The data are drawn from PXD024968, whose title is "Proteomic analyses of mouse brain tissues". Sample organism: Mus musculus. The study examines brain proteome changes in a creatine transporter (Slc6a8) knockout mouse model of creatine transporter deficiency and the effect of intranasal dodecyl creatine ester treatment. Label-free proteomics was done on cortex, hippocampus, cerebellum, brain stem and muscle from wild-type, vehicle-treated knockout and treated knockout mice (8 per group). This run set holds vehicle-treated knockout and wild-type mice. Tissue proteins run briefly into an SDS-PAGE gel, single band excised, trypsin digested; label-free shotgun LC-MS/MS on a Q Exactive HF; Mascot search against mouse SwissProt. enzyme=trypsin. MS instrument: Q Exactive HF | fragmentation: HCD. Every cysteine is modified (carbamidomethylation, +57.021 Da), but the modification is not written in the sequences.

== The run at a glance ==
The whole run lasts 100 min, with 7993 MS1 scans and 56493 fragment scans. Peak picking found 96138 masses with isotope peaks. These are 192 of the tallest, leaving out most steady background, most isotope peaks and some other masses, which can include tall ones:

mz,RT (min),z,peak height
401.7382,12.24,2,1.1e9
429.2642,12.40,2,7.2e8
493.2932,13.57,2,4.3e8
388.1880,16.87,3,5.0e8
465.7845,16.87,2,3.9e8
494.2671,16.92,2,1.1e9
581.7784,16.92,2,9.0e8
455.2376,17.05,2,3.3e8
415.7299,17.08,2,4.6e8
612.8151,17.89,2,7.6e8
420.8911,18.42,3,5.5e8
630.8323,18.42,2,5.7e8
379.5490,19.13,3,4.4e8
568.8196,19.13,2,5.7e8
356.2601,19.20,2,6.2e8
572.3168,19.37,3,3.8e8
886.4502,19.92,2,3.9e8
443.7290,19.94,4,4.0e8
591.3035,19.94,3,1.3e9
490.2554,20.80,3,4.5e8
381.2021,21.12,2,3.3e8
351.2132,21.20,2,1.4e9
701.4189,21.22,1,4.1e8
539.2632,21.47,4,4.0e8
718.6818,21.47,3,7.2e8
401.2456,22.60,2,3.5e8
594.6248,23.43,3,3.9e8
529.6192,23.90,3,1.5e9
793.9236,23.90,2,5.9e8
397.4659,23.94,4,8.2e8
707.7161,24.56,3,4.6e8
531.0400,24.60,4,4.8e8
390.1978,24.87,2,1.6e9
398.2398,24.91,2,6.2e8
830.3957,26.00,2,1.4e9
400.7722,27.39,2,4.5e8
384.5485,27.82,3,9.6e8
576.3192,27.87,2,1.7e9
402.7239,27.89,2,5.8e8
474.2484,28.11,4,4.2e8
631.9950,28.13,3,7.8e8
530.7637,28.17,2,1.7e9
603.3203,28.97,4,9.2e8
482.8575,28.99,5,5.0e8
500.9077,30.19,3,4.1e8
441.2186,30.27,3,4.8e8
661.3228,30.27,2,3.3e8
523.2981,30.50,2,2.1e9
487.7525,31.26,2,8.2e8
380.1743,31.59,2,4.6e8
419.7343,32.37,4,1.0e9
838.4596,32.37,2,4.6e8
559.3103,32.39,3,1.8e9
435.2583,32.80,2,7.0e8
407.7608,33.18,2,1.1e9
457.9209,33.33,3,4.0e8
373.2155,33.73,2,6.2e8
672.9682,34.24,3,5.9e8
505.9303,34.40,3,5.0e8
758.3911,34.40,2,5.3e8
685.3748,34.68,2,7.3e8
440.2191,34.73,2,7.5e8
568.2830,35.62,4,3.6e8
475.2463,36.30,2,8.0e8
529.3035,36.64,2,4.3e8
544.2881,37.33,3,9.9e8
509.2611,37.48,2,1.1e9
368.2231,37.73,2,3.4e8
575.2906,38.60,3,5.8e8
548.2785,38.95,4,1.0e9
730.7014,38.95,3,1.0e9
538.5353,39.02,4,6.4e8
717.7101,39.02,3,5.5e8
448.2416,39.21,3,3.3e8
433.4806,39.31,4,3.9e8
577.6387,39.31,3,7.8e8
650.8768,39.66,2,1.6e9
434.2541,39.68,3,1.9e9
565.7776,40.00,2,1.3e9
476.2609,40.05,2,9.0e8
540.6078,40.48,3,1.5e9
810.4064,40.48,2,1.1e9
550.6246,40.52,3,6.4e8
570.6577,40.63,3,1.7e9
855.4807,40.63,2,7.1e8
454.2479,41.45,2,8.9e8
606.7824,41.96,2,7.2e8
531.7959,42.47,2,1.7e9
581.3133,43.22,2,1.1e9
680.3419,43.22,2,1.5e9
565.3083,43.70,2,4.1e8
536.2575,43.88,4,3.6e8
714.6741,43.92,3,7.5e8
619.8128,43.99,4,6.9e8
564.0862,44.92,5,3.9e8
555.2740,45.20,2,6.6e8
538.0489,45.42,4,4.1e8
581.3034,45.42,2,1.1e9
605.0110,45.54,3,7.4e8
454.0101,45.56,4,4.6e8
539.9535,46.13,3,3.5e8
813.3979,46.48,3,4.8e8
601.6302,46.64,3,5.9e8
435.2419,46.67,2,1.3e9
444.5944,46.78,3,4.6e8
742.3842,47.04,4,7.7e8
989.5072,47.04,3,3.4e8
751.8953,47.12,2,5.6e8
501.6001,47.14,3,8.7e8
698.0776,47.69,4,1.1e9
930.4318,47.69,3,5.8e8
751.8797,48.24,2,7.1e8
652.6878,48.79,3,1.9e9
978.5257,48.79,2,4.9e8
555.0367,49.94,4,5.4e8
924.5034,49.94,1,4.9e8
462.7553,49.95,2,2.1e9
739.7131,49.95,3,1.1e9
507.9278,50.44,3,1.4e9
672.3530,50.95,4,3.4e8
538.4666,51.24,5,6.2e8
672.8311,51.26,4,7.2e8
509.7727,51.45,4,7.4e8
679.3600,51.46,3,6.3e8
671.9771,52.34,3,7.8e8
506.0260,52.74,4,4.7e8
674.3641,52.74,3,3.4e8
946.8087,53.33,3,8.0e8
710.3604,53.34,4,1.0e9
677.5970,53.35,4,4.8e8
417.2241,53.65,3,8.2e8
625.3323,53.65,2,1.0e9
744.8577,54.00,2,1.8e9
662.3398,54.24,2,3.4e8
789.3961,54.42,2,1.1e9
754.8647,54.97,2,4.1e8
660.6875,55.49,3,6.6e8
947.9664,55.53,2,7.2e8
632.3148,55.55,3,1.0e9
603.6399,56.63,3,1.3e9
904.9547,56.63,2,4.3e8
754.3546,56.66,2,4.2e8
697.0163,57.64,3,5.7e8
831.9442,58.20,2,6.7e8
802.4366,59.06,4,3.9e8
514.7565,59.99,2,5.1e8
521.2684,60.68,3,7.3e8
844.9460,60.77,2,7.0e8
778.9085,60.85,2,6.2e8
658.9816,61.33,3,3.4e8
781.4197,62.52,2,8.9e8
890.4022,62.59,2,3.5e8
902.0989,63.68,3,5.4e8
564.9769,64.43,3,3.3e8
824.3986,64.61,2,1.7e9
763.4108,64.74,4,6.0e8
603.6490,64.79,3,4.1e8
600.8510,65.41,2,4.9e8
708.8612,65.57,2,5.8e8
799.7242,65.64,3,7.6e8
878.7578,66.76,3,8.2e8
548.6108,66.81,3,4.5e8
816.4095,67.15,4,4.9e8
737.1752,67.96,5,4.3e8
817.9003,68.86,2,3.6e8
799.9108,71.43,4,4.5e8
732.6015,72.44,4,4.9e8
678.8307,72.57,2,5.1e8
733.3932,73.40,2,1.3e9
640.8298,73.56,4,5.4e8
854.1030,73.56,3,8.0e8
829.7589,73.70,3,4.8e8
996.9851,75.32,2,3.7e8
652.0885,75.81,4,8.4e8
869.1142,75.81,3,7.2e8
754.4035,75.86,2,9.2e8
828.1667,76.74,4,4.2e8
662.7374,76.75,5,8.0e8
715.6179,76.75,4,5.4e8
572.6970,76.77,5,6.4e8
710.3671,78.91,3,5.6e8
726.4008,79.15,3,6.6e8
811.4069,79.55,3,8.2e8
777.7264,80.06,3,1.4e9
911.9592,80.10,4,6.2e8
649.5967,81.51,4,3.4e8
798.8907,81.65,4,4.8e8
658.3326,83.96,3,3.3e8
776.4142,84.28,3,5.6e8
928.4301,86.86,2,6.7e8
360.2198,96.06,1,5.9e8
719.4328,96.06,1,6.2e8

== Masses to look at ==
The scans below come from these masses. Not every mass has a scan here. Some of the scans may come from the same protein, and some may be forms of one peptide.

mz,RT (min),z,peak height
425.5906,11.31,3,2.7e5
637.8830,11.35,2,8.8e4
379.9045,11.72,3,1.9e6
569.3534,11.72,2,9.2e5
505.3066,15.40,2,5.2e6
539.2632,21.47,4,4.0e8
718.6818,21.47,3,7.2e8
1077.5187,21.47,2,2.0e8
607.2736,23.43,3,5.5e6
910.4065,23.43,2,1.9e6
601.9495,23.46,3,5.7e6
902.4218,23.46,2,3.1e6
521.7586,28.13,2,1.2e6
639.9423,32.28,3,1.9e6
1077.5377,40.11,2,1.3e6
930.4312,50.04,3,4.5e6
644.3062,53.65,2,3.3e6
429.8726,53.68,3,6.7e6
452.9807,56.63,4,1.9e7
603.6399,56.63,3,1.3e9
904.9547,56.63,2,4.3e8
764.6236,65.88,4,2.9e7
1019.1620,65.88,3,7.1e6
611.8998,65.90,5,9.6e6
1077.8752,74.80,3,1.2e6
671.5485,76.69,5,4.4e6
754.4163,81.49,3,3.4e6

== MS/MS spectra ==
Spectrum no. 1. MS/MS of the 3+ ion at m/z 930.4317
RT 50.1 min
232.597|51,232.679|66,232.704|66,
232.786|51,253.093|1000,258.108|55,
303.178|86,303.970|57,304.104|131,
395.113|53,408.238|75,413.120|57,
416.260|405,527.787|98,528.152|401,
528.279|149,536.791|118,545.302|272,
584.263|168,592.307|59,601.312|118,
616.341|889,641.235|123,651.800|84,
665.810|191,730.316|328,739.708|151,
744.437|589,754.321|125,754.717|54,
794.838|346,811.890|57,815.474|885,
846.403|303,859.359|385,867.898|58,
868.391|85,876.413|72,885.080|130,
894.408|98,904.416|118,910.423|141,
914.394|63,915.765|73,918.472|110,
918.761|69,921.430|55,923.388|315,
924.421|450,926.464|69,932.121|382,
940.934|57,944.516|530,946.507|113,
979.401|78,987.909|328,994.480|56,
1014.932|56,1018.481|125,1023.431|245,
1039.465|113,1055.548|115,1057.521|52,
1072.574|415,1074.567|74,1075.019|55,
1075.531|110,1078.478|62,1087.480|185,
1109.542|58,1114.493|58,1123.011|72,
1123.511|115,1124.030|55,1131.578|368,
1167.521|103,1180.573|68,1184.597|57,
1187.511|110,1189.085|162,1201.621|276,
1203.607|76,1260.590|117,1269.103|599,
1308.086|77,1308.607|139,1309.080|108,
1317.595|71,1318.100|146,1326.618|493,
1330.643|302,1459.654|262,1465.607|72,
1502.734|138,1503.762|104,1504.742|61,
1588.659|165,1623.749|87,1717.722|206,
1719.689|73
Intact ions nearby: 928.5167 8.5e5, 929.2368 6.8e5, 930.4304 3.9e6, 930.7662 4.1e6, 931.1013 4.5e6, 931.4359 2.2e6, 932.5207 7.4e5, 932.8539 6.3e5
Annotation: y2 +QR 303.18; y3 +L 416.26; y4 +E 545.30; y5 +A 616.34; y6 +K 744.44; y7 +A 815.47; y7++ 408.24; y8 +E 944.52; y9 +Q 1072.57; y9++ 536.79; y10 +E 1201.62; y10++ 601.31; y11 +E 1330.64; y13++ +YE 811.89; y16++ +REQ 1018.48; y17++ +L 1075.02; y18++ +L 1131.58; y19++ +D 1189.09; y20++ +C 1269.10; y20+++ 846.40; y21++ +D 1326.62; b2 +HD 253.09; b3 +C 413.12; b4 +D 528.15; b5 +L 641.24; b6 +L 754.32; b7 +R 910.42; b8 +E 1039.47; b9 +Q 1167.52; b9++ 584.26; b11++ +YE 730.32; b12 +E 1588.66; b12++ 794.84; b13 +E 1717.72; b13++ 859.36; b14++ +Q 923.39; b15++ +E 987.91; b16++ +A 1023.43; b17++ +K 1087.48; b18++ +A 1123.01; b19++ +E 1187.51; b21++ +LQ 1308.09; y4-NH3 528.28; y9-NH3 1055.55; y9-H2O++ 527.79; y10-NH3 1184.60; y10-H2O++ 592.31; y19-NH3++ 1180.57; y20-NH3++ 1260.59; y21-H2O++ 1317.60; y21-NH3++ 1318.10; b3-H2O 395.11; b14-H2O++ 914.39; b15-NH3++ 979.40; b17-H2O++ 1078.48; b18-NH3++ 1114.49; parent-H2O+++ 924.42; internal EQ 258.11; b18++ isotope 1123.51
Likeliest peptide: HDCDLLREQYEEEQEAKAELQR
Est. probability: 0.99
From: Myosin-4 (Myh4, Q5SX39) (or a close relative)

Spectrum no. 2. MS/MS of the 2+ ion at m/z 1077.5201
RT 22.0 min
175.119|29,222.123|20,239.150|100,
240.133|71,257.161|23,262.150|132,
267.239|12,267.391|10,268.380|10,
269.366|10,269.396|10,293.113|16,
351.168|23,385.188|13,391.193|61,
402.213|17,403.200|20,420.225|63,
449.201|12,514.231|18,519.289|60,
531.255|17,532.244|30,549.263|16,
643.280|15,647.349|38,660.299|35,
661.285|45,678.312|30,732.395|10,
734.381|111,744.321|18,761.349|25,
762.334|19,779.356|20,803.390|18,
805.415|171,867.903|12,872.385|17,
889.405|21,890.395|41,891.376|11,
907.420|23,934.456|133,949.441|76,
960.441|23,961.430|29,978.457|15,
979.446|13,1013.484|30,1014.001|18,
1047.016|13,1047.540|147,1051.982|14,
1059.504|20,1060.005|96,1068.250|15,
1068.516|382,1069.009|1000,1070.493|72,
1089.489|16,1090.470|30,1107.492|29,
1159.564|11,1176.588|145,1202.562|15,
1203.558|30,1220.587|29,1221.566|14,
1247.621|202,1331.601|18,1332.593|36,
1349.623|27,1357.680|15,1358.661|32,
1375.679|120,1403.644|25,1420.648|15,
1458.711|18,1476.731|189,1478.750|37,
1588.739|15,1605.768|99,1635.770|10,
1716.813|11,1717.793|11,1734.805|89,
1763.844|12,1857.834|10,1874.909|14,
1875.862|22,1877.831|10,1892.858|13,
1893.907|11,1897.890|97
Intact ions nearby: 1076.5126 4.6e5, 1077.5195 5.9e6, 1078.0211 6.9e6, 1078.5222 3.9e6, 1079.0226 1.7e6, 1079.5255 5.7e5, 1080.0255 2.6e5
Annotation: y1 +R 175.12; y2 +S 262.15; y3 +E 391.19; y4 +K 519.29; y5 +Q 647.35; y6 +S 734.38; y7 +A 805.42; y8 +E 934.46; y9 +L 1047.54; y10 +E 1176.59; y11 +A 1247.62; y12 +Q 1375.68; y13 +T 1476.73; y14 +E 1605.77; y14++ 803.39; y15 +E 1734.81; y15++ 867.90; y16 +Y 1897.89; y16++ 949.44; y17++ +K 1013.48; b2 +QK 257.16; b3 +Y 420.23; b4 +E 549.26; b5 +E 678.31; b6 +T 779.36; b7 +Q 907.42; b8 +A 978.46; b9 +E 1107.49; b10 +L 1220.59; b11 +E 1349.62; b12 +A 1420.65; b14 +SQ 1635.77; b15 +K 1763.84; b16 +E 1892.86; y10-NH3 1159.56; y12-H2O 1357.68; y12-NH3 1358.66; y13-H2O 1458.71; y14-NH3 1588.74; y15-H2O 1716.81; y15-NH3 1717.79; b2-H2O 239.15; b2-NH3 240.13; b3-H2O 402.21; b3-NH3 403.20; b4-H2O 531.26; b4-NH3 532.24; b5-H2O 660.30; b5-NH3 661.29; b6-H2O 761.35; b6-NH3 762.33; b7-H2O 889.41; b7-NH3 890.40; b8-H2O 960.44; b8-NH3 961.43; b9-H2O 1089.49; b9-NH3 1090.47; b10-H2O 1202.56; b10-NH3 1203.56; b11-H2O 1331.60; b11-NH3 1332.59; b12-NH3 1403.64; b16-NH3 1875.86; parent-H2O++ 1068.52; parent-NH3++ 1069.01; internal YE 293.11
Likeliest peptide: QKYEETQAELEASQKESR
Est. probability: 0.99
From: Myosin-4 (Myh4, Q5SX39)

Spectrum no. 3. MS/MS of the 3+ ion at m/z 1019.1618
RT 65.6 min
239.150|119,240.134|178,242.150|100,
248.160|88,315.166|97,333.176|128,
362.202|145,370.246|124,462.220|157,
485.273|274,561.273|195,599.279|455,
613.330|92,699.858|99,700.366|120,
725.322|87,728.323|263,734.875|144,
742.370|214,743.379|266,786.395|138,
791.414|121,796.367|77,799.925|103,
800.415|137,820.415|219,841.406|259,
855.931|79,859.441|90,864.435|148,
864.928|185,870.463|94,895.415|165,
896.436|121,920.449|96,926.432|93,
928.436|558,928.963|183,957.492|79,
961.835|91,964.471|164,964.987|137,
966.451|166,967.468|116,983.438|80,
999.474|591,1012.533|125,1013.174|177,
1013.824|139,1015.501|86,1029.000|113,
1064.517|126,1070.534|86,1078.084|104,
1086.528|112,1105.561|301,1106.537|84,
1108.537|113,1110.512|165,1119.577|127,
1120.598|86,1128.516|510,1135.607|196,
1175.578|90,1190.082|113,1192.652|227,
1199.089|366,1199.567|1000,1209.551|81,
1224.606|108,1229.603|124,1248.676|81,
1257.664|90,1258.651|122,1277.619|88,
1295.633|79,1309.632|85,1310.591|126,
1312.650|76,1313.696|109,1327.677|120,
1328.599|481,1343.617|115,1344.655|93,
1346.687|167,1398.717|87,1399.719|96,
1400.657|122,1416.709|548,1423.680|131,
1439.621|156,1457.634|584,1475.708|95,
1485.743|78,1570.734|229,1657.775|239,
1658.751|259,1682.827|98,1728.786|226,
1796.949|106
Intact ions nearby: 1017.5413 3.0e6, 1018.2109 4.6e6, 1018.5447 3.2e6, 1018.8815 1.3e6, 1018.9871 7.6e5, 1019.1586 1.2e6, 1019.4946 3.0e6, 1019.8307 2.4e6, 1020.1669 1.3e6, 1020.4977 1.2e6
Annotation: y3 +EGK 333.18; y4 +E 462.22; y5 +H 599.28; y6 +E 728.32; y7 +L 841.41; y8 +S 928.44; y9 +A 999.47; y10 +E 1128.52; y11 +A 1199.57; y12 +E 1328.60; y13 +E 1457.63; y14 +L 1570.73; y15 +S 1657.78; y16 +A 1728.79; y24++ 1343.62; b3 +KQI 370.25; b4 +D 485.27; b5 +Q 613.33; b6 +E 742.37; b7 +K 870.46; b8 +S 957.49; b9 +E 1086.53; b11 +LQ 1327.68; b12 +A 1398.72; b12++ 699.86; b13 +S 1485.74; b13++ 743.38; b14++ +L 799.93; b15++ +E 864.44; b16++ +E 928.96; b17++ +A 964.47; b18++ +E 1029.00; b19++ +A 1064.52; y3-H2O 315.17; y10-H2O 1110.51; y12-H2O 1310.59; y13-H2O 1439.62; b2-H2O 239.15; b2-NH3 240.13; b13-NH3++ 734.88; b14-NH3++ 791.41; b15-NH3++ 855.93; b16-NH3++ 920.45; parent-H2O+++ 1013.17; internal QI 242.15; b12++ isotope 700.37; b12 isotope 1399.72
Likeliest peptide: KQIDQEKSELQASLEEAEASLEHEEGK
Est. probability: 0.99
From: Myosin-4 (Myh4, Q5SX39)

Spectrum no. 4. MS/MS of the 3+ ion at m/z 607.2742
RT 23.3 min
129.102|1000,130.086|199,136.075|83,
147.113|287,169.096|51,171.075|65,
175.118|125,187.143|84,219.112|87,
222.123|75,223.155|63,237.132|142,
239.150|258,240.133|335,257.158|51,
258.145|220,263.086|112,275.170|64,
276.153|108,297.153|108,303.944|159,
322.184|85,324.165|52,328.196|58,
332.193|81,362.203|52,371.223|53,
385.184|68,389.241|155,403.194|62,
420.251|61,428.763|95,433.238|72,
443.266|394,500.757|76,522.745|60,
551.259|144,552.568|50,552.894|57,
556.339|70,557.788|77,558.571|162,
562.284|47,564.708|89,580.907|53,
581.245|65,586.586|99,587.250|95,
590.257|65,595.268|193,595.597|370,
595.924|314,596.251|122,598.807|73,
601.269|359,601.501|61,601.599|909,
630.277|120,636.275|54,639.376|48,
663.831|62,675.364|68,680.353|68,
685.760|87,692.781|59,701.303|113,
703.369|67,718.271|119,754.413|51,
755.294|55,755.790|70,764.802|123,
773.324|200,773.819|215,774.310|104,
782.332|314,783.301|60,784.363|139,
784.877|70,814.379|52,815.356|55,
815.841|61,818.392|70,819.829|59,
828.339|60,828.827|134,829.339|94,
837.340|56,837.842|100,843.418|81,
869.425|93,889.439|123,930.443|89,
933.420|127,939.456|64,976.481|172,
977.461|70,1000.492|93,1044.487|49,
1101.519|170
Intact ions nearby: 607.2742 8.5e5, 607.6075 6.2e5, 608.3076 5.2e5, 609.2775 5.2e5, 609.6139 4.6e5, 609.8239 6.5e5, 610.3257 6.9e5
Compared with scan 2, this peptide measures about 334.22 Da lighter. The peaks in common include scan 2's b2. Shifted by that mass, divided by the ion's charge: scan 2's y14++ to 636.28 (y11++ here), y16++ to 782.33 (y13++ here).
Annotation: y1 +K 147.11; y2 +Q 275.17; y3 +S 362.20; y4 +A 433.24; y5 +E 562.28; y6 +L 675.36; y11++ 636.28; y13++ +YE 782.33; b2 +QK 257.16; b13++ 773.32; b14++ +Q 837.34; y1-H2O 129.10; y1-NH3 130.09; y2-NH3 258.15; y13-NH3++ 773.82; b2-H2O 239.15; b2-NH3 240.13; b3-NH3 403.19; b9-NH3++ 564.71; b13-NH3++ 764.80; b14-H2O++ 828.34; b14-NH3++ 828.83; parent-H2O+++ 601.27; parent-NH3+++ 601.60; Imm-Y 136.08; b14++ isotope 837.84
Likeliest peptide: QKYEETQAELEASQK with a potassium ion in place of a proton (+37.956 Da) (unlocalised)
Est. probability: 0.90
From: Myosin-4 (Myh4, Q5SX39)

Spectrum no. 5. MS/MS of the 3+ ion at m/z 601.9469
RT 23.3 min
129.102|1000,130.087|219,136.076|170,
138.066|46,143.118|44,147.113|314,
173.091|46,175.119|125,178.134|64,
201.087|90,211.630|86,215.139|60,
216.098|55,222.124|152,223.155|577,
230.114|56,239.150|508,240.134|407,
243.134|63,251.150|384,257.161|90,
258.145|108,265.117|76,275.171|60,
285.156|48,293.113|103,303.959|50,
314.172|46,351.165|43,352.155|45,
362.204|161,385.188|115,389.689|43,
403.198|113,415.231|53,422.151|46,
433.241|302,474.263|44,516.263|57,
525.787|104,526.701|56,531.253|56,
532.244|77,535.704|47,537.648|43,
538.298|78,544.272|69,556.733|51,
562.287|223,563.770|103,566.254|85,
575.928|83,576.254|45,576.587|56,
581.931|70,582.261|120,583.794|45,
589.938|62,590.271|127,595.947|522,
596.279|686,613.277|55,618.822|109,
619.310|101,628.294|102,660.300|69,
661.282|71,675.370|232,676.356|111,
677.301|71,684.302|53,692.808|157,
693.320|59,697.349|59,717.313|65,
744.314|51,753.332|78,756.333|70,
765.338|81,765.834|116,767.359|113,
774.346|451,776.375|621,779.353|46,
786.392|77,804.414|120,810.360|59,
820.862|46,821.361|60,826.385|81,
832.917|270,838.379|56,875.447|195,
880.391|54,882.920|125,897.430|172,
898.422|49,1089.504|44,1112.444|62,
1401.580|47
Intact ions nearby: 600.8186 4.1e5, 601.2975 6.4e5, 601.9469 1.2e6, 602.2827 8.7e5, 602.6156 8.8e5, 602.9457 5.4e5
Relative to scan 4, this peptide measures about 15.98 Da lighter. Shared peaks include that scan's b2, y1, y2, y3, y4, y5 and y6. Moved by the same mass, divided by the ion's charge: that scan's b13++ to 765.34, y11++ to 628.29, y13++ to 774.35.
Annotation: y1 +K 147.11; y2 +Q 275.17; y3 +S 362.20; y4 +A 433.24; y5 +E 562.29; y6 +L 675.37; y7 +E(na) 826.39; y8 +A 897.43; y10++ +TQ 563.77; y11++ +E 628.29; y12++ +E 692.81; y13++ +Y 774.35; y14++ +K 838.38; b2 +QK 257.16; b6 779.35; b13++ 765.34; y1-H2O 129.10; y1-NH3 130.09; y2-NH3 258.15; y3-NH3++ 173.09; y4-H2O 415.23; y5-H2O 544.27; y8-NH3 880.39; y12-NH3++ 684.30; y13-NH3++ 765.83; b2-H2O 239.15; b2-NH3 240.13; b3-NH3 403.20; b4-H2O 531.25; b4-NH3 532.24; b5-H2O 660.30; b5-NH3 661.28; b9-NH3 1112.44; b9-NH3++ 556.73; b10-NH3++ 613.28; b11-H2O++ 677.30; b13-H2O++ 756.33; b14-NH3++ 820.86; parent-H2O+++ 595.95; parent-NH3+++ 596.28; internal EA 201.09; internal LE-CO 215.14; internal SQ 216.10; internal TQ 230.11; internal LE 243.13; internal E(na)L 265.12; internal YE 293.11; internal LEA 314.17; Imm-Y 136.08; b14-NH3++ isotope 821.36
Likeliest peptide: QKYEETQAELEASQK, carrying a sodium ion in place of a proton (+21.982 Da) at an undetermined site
Est. probability: 0.90
From: Myosin-4 (Myh4, Q5SX39)

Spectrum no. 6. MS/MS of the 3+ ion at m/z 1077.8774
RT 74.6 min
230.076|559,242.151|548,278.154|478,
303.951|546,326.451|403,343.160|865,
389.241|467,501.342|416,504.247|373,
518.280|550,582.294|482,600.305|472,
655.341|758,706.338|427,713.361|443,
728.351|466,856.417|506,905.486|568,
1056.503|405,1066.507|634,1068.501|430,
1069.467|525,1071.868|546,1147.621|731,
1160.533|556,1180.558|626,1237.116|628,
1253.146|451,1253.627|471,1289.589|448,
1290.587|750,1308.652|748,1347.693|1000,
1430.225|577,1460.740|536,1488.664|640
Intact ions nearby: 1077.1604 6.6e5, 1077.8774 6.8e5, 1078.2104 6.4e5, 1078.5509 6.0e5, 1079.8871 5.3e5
Annotation: y3 +LEK 389.24; y4 +E 518.28; y5 +H 655.34; y7 +HI 905.49; y10 +GGK 1147.62; y12 +AE 1347.69; y25++ 1430.23; b5 600.31; b6 +Q 728.35; b7 +Q 856.42; b5-H2O 582.29; parent-H2O+++ 1071.87
Likeliest peptide: EN(deam)KNLQQEISDLTEQIAEGGKHIHELEK
Est. probability: 0.70
Competing matches: ENKN(deam)LQQEISDLTEQIAEGGKHIHELEK (0.15)
From: Myosin-4 (Myh4, Q5SX39) (or a close relative)

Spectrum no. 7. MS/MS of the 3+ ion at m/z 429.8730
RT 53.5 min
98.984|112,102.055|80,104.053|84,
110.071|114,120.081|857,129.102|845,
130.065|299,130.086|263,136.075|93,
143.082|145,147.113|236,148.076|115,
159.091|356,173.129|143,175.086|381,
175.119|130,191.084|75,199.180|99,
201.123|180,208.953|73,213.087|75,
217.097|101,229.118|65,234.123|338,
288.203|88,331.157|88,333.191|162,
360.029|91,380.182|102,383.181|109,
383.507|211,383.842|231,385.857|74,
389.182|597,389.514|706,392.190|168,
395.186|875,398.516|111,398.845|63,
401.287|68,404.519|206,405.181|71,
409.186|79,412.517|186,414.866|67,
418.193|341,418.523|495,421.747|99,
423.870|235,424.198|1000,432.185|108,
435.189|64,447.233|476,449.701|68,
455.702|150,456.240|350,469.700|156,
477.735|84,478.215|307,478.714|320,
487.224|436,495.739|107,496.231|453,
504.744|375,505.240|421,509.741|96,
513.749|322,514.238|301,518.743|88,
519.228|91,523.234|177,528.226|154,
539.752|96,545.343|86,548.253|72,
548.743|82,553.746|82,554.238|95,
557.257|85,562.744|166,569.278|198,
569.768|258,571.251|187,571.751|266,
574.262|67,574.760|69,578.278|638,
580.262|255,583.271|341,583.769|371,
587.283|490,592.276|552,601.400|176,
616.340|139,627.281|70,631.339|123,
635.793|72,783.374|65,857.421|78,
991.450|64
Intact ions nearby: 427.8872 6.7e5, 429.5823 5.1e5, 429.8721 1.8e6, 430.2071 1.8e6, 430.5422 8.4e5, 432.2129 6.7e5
Annotation: y1 +K 147.11; y2 +W 333.19; y6 783.37; y6++ 392.19; y7++ +K 456.24; y8++ +D 513.75; y9++ +F 587.28; b4 505.24; b8++ 478.22; b9++ +W 571.25; y1-H2O 129.10; y1-NH3 130.09; y6-H2O++ 383.18; y7-H2O++ 447.23; y8-H2O++ 504.74; y9-H2O++ 578.28; b4-H2O 487.22; b8-NH3++ 469.70; b9-NH3++ 562.74; a2 234.12; parent-H2O+++ 423.87; parent-NH3+++ 424.20; Imm-F 120.08; Imm-W 159.09; b8++ isotope 478.71
Likeliest peptide: NFDKVLAEWK plus a calcium ion in place of two protons (+37.947 Da), site not determined
Est. probability: 0.90
From: Myosin-4 (Myh4, Q5SX39) (or a close relative)

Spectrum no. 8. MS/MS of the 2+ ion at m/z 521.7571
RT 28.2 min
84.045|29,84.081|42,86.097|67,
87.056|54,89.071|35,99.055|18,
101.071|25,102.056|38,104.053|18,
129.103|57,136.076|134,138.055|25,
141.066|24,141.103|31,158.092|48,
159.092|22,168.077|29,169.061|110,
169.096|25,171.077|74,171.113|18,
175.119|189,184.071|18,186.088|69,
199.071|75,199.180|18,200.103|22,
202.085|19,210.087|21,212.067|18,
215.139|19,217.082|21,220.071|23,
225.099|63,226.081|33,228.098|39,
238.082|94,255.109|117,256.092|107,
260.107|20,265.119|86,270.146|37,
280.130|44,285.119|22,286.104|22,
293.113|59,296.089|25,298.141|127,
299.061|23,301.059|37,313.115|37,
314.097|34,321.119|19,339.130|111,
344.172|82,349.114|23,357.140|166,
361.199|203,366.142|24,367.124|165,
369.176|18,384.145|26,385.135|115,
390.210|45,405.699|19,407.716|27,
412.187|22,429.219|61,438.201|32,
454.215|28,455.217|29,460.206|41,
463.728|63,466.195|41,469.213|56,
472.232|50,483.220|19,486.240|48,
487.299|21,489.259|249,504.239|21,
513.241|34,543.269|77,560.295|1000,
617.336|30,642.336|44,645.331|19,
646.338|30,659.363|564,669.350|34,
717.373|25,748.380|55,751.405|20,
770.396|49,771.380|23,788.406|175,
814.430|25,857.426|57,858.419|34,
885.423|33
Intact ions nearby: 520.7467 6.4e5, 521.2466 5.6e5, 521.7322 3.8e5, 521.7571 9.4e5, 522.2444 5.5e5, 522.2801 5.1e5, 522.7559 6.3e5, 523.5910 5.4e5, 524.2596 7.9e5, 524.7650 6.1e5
Annotation: y1 +R 175.12; y2 +W 361.20; y3 +Q 489.26; y4 +A 560.30; y5 +V 659.36; y6 +E 788.41; y7 +S(-h2o) 857.43; y7++ 429.22; y8++ +N 486.24; b2 +AN 186.09; b3 +S(-h2o) 255.11; b5 +EV 483.22; y2-NH3 344.17; y3-NH3 472.23; y4-NH3 543.27; y5-NH3 642.34; y6-H2O 770.40; y6-NH3 771.38; b2-H2O 168.08; b2-NH3 169.06; b3-NH3 238.08; b4-H2O 366.14; b4-NH3 367.12; b5-NH3 466.20; a2 158.09; parent-NH3++ 513.24; internal S(-h2o)E-CO 171.08; internal VA 171.11; internal NS(-h2o) 184.07; internal S(-h2o)E 199.07; internal AQ 200.10; internal S(-h2o)EV-H2O 280.13; internal S(-h2o)EV 298.14; internal NS(-h2o)E 313.12; internal S(-h2o)EVA 369.18; Imm-E-H2O 84.05; Imm-N 87.06; Imm-Q 101.07; Imm-E 102.06; Imm-W 159.09
Likeliest peptide: ANS(-h2o)EVAQWR
Est. probability: 0.85
From: Myosin-4 (Myh4, Q5SX39) (or a close relative)

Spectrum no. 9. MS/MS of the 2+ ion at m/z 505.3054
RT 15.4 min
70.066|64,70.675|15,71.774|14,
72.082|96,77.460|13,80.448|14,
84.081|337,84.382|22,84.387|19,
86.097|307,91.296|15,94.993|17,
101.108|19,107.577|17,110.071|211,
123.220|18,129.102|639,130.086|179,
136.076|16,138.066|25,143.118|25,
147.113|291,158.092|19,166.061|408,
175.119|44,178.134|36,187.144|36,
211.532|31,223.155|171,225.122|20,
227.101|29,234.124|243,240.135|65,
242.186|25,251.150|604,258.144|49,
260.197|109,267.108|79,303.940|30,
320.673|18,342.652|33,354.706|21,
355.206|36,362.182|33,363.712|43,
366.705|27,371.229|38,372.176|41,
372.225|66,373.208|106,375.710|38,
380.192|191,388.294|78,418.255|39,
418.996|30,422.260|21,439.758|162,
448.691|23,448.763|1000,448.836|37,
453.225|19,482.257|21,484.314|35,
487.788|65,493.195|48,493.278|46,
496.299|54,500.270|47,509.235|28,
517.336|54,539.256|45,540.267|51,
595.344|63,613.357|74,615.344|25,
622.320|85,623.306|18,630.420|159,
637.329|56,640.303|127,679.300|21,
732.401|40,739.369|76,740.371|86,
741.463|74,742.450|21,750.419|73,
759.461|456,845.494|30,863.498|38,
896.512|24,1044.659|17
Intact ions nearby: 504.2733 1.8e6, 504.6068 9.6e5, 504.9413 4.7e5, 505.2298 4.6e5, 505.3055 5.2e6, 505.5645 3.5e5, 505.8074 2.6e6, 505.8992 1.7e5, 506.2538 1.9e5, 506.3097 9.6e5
Annotation: y1 +K 147.11; y2 +I 260.20; y3 +K 388.29; y4 +E 517.34; y5 +L 630.42; y6 +E 759.46; y7 +H 896.51; y7++ 448.76; b2 +IH 251.15; b3 +E 380.19; b4 +L 493.28; b5 +E 622.32; b6 +K 750.42; b6++ 375.71; b7 +I 863.50; y1-H2O 129.10; y1-NH3 130.09; y2-H2O 242.19; y6-H2O++ 371.23; y7-H2O++ 439.76; b3-H2O 362.18; b6-H2O 732.40; b6-H2O++ 366.71; b7-H2O 845.49; a2 223.16; parent-H2O++ 496.30; internal EK-H2O 240.14; internal EK 258.14; internal HE 267.11; internal ELE 372.18; internal LEKI 484.31; internal ELEK 500.27; internal HELE 509.24; Imm-K-NH3 84.08; Imm-L/I 86.10; Imm-K 101.11; Imm-H 110.07
Likeliest peptide: IHELEKIK
Est. probability: 0.99
From: Myosin-4 (Myh4, Q5SX39) (or a close relative)

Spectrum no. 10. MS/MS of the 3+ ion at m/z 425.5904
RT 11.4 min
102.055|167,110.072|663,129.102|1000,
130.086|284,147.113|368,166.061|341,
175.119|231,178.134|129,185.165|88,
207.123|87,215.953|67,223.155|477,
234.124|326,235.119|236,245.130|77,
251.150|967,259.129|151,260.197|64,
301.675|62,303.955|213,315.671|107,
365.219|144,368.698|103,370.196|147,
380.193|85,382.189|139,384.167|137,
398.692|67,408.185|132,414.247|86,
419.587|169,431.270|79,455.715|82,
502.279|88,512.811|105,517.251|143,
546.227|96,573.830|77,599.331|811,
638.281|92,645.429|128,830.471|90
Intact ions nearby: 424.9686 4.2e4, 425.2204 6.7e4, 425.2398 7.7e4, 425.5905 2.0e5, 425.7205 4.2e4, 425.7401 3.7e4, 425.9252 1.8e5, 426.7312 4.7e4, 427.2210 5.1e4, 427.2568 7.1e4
Annotation: y1 +K 147.11; y5 645.43; y8++ +HEL 512.81; b2 +HI 251.15; b4 +HE 517.25; b4++ 259.13; b5++ +L 315.67; b6++ +E 380.19; y1-H2O 129.10; y1-NH3 130.09; b3-H2O 370.20; a2 223.16; parent-H2O+++ 419.59; Imm-E 102.06; Imm-H 110.07
Likeliest peptide: HIHELEKIKK
Est. probability: 0.99
From: Myosin-4 (Myh4, Q5SX39) (or a close relative)

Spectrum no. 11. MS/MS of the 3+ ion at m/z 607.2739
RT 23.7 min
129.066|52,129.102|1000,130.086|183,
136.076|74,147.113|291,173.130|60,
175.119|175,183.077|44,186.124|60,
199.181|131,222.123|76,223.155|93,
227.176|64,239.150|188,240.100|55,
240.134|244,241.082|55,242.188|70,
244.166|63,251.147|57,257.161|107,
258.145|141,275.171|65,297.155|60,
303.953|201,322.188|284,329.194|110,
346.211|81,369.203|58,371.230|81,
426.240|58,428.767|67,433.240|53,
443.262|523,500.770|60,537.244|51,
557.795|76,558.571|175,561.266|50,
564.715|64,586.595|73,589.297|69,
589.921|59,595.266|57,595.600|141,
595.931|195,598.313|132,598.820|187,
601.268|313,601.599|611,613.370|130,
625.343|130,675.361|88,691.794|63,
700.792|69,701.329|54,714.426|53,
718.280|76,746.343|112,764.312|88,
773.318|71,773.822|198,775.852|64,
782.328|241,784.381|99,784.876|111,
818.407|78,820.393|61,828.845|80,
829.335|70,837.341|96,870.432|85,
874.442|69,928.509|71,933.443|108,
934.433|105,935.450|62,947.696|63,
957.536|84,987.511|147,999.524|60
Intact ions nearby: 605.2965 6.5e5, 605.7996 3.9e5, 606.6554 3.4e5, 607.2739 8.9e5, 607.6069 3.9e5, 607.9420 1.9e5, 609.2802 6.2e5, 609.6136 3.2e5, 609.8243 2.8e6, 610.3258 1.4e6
Annotation: y1 +K 147.11; y2 +Q 275.17; y4 +AS 433.24; y6 +LE 675.36; y12++ 700.79; y13++ +Y 782.33; b2 +QK 257.16; b13++ 773.32; b14++ +Q 837.34; y1-H2O 129.10; y1-NH3 130.09; y2-NH3 258.15; y12-H2O++ 691.79; y13-NH3++ 773.82; b2-H2O 239.15; b2-NH3 240.13; b9-NH3++ 564.72; b13-H2O++ 764.31; b14-NH3++ 828.85; parent-H2O+++ 601.27; parent-NH3+++ 601.60; Imm-Y 136.08
Likeliest peptide: QKYEETQAELEASQK, carrying a potassium ion in place of a proton (+37.956 Da) at an undetermined site
Est. probability: 0.40
From: Myosin-4 (Myh4, Q5SX39), if the peptide is right

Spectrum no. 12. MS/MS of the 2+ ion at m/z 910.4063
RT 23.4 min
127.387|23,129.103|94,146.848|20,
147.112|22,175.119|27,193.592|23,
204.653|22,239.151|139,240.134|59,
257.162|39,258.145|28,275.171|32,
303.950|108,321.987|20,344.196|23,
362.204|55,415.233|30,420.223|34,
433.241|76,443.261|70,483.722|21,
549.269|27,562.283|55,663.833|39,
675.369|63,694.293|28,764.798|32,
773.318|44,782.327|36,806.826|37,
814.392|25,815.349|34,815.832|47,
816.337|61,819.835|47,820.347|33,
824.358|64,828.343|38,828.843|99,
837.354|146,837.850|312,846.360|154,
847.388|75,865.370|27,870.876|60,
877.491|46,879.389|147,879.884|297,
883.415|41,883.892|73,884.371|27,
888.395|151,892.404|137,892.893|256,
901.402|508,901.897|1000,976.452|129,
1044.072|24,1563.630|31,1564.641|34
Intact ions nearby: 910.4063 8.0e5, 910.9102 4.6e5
Same neutral mass as scan 4, at another charge and at about the same time. A modification may sit on another residue here, which would move the fragments between the two sites. The peaks in common include that scan's b14++, y1, y2, y3, y4, y5, y6 and y13++.
Annotation: y1 +K 147.11; y2 +Q 275.17; y3 +S 362.20; y4 +A 433.24; y5 +E 562.28; y6 +L 675.37; y13 1563.63; y13++ 782.33; b2 +QK 257.16; b3 +Y 420.22; b4 +E 549.27; b11++ 694.29; b13++ +AS 773.32; b14++ +Q 837.35; y1-H2O 129.10; y2-NH3 258.15; y3-H2O 344.20; y4-H2O 415.23; y14-NH3++ 837.85; b2-H2O 239.15; b2-NH3 240.13; b13-NH3++ 764.80; b14-H2O++ 828.34; b14-NH3++ 828.84; parent-H2O++ 901.40; parent-NH3++ 901.90; y13 isotope 1564.64
Likeliest peptide: QKYEETQAELEASQK with a calcium ion in place of two protons (+37.947 Da) (unlocalised)
Est. probability: 0.90
From: Myosin-4 (Myh4, Q5SX39)

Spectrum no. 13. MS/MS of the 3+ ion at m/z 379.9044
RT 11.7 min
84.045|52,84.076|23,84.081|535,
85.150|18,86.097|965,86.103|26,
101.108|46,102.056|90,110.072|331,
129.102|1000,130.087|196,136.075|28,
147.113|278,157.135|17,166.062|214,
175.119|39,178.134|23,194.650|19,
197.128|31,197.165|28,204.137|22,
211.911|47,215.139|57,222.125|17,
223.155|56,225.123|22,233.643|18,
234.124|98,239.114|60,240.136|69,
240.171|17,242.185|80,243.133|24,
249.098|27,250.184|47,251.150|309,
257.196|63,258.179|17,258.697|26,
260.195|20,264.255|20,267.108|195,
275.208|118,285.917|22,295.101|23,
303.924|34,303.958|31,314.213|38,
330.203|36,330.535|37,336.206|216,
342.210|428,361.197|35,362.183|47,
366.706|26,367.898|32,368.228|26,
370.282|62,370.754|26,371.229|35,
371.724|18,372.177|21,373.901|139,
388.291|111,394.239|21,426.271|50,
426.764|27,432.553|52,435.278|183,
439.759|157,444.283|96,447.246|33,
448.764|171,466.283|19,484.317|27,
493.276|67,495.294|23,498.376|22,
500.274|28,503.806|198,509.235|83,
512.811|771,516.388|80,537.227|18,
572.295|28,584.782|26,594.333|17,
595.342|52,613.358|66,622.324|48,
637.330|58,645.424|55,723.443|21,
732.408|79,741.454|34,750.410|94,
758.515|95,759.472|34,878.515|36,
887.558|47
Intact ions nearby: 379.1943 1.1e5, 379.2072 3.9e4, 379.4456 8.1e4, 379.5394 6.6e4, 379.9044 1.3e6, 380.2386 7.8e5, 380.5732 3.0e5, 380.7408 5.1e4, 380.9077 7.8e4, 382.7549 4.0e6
Against scan 9, the neutral mass is about 128.10 Da heavier. Shared peaks include scan 9's b2, b4, b5, b6 and y1. Shifted by that mass: scan 9's y2 to 388.29 (y3 here), y3 to 516.39 (y4 here), y4 to 645.42 (y5 here), y5 to 758.52 (y6 here), y6 to 887.56 (y7 here).
Annotation: y1 +K 147.11; y2 +K 275.21; y3 +I 388.29; y3++ 194.65; y4 +K 516.39; y4++ 258.70; y5 +E 645.42; y6 +L 758.52; y7 +E 887.56; y7++ 444.28; y8++ +H 512.81; y8+++ 342.21; b2 +IH 251.15; b4 +EL 493.28; b5 +E 622.32; b6 +K 750.41; y1-H2O 129.10; y1-NH3 130.09; y2-H2O 257.20; y2-NH3 258.18; y3-H2O 370.28; y4-H2O 498.38; y4-NH3++ 250.18; y5-H2O++ 314.21; y6-H2O++ 370.75; y7-H2O++ 435.28; y8-H2O++ 503.81; b3-H2O 362.18; b6-H2O 732.41; b6-H2O++ 366.71; a2 223.16; parent-H2O+++ 373.90; internal EL-CO 215.14; internal EL-H2O 225.12; internal HE-CO 239.11; internal KI 242.19; internal EL 243.13; internal HE-H2O 249.10; internal HE 267.11; internal LEK 371.23; internal ELE 372.18; internal LEKI 484.32; internal ELEK 500.27; internal HELE 509.24; Imm-E-H2O 84.05; Imm-K-NH3 84.08; Imm-L/I 86.10; Imm-K 101.11; Imm-E 102.06; Imm-H 110.07
Likeliest peptide: IHELEKIKK
Est. probability: 0.99
From: Myosin-4 (Myh4, Q5SX39) (or a close relative)

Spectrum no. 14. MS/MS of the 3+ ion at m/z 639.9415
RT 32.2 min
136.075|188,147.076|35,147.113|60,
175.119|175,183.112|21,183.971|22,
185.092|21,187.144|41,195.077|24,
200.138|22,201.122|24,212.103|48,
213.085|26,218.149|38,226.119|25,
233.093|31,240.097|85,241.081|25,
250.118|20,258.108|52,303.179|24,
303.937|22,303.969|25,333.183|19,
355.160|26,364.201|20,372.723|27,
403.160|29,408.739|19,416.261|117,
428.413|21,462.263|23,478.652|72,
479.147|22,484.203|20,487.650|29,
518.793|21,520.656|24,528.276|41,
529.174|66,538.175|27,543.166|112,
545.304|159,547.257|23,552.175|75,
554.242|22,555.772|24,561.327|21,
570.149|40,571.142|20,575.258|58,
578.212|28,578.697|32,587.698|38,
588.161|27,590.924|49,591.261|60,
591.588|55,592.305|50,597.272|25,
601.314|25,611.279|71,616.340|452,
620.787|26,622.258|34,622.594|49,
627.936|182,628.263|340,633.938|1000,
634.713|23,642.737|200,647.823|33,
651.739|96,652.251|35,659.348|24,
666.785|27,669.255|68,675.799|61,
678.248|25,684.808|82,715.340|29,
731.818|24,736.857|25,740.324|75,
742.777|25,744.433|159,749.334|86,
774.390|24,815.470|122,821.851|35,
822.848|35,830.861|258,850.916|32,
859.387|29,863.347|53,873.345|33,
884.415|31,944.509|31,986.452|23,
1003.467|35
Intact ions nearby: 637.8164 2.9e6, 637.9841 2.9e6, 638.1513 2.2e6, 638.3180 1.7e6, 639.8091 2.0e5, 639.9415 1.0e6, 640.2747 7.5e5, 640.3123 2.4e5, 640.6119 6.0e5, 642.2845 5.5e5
Relative to scan 1, the neutral mass is about 871.47 Da lighter. The peaks in common include that scan's y2, y3, y4, y5, y6, y7, y8 and y10++. Shifted by that mass, divided by the ion's charge: that scan's b17++ to 651.74 (b10++ here).
Annotation: y1 +R 175.12; y2 +Q 303.18; y3 +L 416.26; y4 +E 545.30; y5 +A 616.34; y6 +K 744.43; y6++ 372.72; y7 +A 815.47; y8 +E 944.51; y10++ +EQ 601.31; y11++ +E(ca) 684.81; y12++ +E 749.33; y13++ +Y 830.86; y13+++ 554.24; b2 +EQ 258.11; b10++ 651.74; y4-NH3 528.28; y10-H2O++ 592.31; y11-H2O++ 675.80; y12-H2O++ 740.32; y13-H2O++ 821.85; b2-H2O 240.10; b2-NH3 241.08; b3-H2O 403.16; b10-H2O++ 642.74; b11-H2O++ 678.25; b12-H2O++ 742.78; b14-H2O++ 863.35; parent-H2O+++ 633.94; internal AK 200.14; internal QYEE(ca) 588.16; Imm-Y 136.08
Likeliest peptide: EQYEEEQEAKAELQR, carrying a calcium ion in place of two protons (+37.947 Da) at an undetermined site
Est. probability: 0.90
From: Myosin-4 (Myh4, Q5SX39) (or a close relative)

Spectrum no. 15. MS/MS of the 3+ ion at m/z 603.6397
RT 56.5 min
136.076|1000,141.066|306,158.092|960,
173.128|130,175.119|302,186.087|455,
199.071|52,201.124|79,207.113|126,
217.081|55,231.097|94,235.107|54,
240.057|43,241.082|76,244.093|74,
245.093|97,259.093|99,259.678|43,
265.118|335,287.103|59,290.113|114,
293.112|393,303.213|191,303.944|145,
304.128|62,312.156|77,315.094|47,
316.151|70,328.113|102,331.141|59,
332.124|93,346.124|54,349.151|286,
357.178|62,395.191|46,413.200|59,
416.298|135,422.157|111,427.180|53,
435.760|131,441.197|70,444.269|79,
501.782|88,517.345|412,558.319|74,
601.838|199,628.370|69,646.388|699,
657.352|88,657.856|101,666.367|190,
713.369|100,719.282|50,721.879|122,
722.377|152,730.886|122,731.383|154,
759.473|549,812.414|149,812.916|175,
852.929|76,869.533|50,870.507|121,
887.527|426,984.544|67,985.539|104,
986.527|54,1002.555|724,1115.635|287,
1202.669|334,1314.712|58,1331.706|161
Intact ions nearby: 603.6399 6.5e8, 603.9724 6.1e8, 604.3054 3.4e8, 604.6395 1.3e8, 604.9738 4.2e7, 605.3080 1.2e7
Annotation: y1 +R 175.12; y2 +K 303.21; y3 +L 416.30; y4 +T 517.35; y5 +E 646.39; y6 +L 759.47; y7 +Q 887.53; y7++ 444.27; y8 +D 1002.56; y8++ 501.78; y9 +L 1115.64; y9++ 558.32; y10 +S 1202.67; y10++ 601.84; y11 +E 1331.71; y11++ 666.37; y12++ +E 730.89; y13++ +Y 812.41; b2 +NA 186.09; b3 +Y 349.15; y5-H2O 628.37; y7-H2O 869.53; y7-NH3 870.51; y7-NH3++ 435.76; y8-H2O 984.54; y8-NH3 985.54; y11-H2O++ 657.35; y11-NH3++ 657.86; y12-H2O++ 721.88; y12-NH3++ 722.38; b3-H2O 331.14; b3-NH3 332.12; a2 158.09; internal SL-CO 173.13; internal ES-H2O 199.07; internal SL 201.12; internal AY-CO 207.11; internal ES 217.08; internal ET 231.10; internal AY 235.11; internal EE-H2O 241.08; internal DQ 244.09; internal EE 259.09; internal YE-CO 265.12; internal YE 293.11; internal SLD 316.15; internal EES-H2O 328.11; internal EES 346.12; internal LDQ 357.18; internal YEE 422.16; Imm-Y 136.08; y12++ isotope 731.38; y13++ isotope 812.92
Likeliest peptide: NAYEESLDQLETLKR
Est. probability: 0.99
From: Myosin-4 (Myh4, Q5SX39) (or a close relative)

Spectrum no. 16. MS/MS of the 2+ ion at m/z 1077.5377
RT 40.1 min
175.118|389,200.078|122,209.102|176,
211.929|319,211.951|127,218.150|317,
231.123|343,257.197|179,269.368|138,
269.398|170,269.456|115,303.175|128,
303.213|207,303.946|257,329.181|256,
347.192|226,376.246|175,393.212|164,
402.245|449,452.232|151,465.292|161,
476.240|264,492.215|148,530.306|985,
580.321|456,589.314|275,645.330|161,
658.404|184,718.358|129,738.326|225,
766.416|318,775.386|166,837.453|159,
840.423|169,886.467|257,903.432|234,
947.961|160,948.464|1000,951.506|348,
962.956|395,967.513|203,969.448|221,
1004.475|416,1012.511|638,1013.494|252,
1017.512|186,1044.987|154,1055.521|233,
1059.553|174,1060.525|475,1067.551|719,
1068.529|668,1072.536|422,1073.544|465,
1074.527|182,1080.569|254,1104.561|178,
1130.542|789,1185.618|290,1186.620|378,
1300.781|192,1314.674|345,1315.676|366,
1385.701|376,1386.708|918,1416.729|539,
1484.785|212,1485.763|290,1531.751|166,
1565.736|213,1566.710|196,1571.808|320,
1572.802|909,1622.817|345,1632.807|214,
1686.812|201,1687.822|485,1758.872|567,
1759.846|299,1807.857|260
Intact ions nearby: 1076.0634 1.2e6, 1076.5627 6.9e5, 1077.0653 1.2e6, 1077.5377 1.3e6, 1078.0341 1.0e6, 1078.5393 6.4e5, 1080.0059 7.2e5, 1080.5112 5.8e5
Annotation: y2 +AK 218.15; y3 +E 347.19; y4 +E 476.24; y5 +L 589.31; y6 +E 718.36; y9 +RTE 1104.56; y12 +AIQ 1416.73; y13 +D 1531.75; y14 +T 1632.81; y16++ +YE 962.96; b3 +TKY 393.21; b6 +ETD 738.33; b13 1565.74; b15 +LE 1807.86; b17++ +EA 1004.48; y3-H2O 329.18; b11-H2O++ 645.33; parent-H2O++ 1068.53
Likeliest peptide: TKYETDAIQRTEELEEAK
Est. probability: 0.90
From: Myosin-4 (Myh4, Q5SX39) (or a close relative)
Probable co-eluting peptide: KKHADSVAELGEQIDNLQR, charge 2, m/z 1076.06; its peaks: y1 175.12; b2 257.20; y2 303.18; b4 465.29; y4 530.31; b5 580.32; b7 766.42; b8 837.45; y7 886.47; y9 1072.54; y10 1185.62; y12 1385.70

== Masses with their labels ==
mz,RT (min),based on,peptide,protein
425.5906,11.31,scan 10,HIHELEKIKK,Myh4 (or a close relative)
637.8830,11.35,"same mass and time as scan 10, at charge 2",HIHELEKIKK,Myh4 (or a close relative)
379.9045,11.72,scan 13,IHELEKIKK,Myh4 (or a close relative)
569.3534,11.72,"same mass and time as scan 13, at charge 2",IHELEKIKK,Myh4 (or a close relative)
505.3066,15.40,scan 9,IHELEKIK,Myh4 (or a close relative)
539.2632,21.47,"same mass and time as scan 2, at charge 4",QKYEETQAELEASQKESR,Myh4
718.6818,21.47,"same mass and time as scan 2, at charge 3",QKYEETQAELEASQKESR,Myh4
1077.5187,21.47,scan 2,QKYEETQAELEASQKESR,Myh4
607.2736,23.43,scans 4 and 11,"QKYEETQAELEASQK, carrying a potassium ion in place of a proton (+37.956 Da) at an undetermined site",Myh4
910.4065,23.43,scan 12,QKYEETQAELEASQK with a calcium ion in place of two protons (+37.947 Da) (unlocalised),Myh4
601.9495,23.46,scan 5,"QKYEETQAELEASQK plus a sodium ion in place of a proton (+21.982 Da), site not determined",Myh4
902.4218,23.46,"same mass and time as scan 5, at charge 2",QKYEETQAELEASQK with a sodium ion in place of a proton (+21.982 Da) (unlocalised),Myh4
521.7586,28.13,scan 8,ANS(-h2o)EVAQWR,Myh4 (or a close relative)
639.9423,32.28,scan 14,EQYEEEQEAKAELQR with a calcium ion in place of two protons (+37.947 Da); the site is not settled,Myh4 (or a close relative)
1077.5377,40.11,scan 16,TKYETDAIQRTEELEEAK,Myh4 (or a close relative)
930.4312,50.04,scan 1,HDCDLLREQYEEEQEAKAELQR,Myh4 (or a close relative)
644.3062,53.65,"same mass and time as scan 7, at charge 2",NFDKVLAEWK with a calcium ion in place of two protons (+37.947 Da); the site is not settled,Myh4 (or a close relative)
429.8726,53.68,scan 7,"NFDKVLAEWK, carrying a calcium ion in place of two protons (+37.947 Da) at an undetermined site",Myh4 (or a close relative)
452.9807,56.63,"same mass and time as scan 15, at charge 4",NAYEESLDQLETLKR,Myh4 (or a close relative)
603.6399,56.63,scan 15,NAYEESLDQLETLKR,Myh4 (or a close relative)
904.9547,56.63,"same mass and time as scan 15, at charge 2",NAYEESLDQLETLKR,Myh4 (or a close relative)
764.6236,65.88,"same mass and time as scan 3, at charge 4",KQIDQEKSELQASLEEAEASLEHEEGK,Myh4
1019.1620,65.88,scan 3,KQIDQEKSELQASLEEAEASLEHEEGK,Myh4
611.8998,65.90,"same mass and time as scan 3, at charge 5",KQIDQEKSELQASLEEAEASLEHEEGK,Myh4
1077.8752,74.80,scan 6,EN(deam)KNLQQEISDLTEQIAEGGKHIHELEK (site uncertain),Myh4 (or a close relative)
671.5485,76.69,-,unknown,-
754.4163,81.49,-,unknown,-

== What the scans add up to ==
- Scans 1, 2, 3, 4, 5, 6, 7, 8, 9, 10, 12, 13, 14, 15 and 16: 13 peptides of Myosin-4 (Myh4, Q5SX39). These scans cover residues 1342-1363, 1368-1394, 1452-1479 and 1490-1561 of its 1939 residues. 10 of the peptides could also come from a close relative. Scan 11 may belong here too.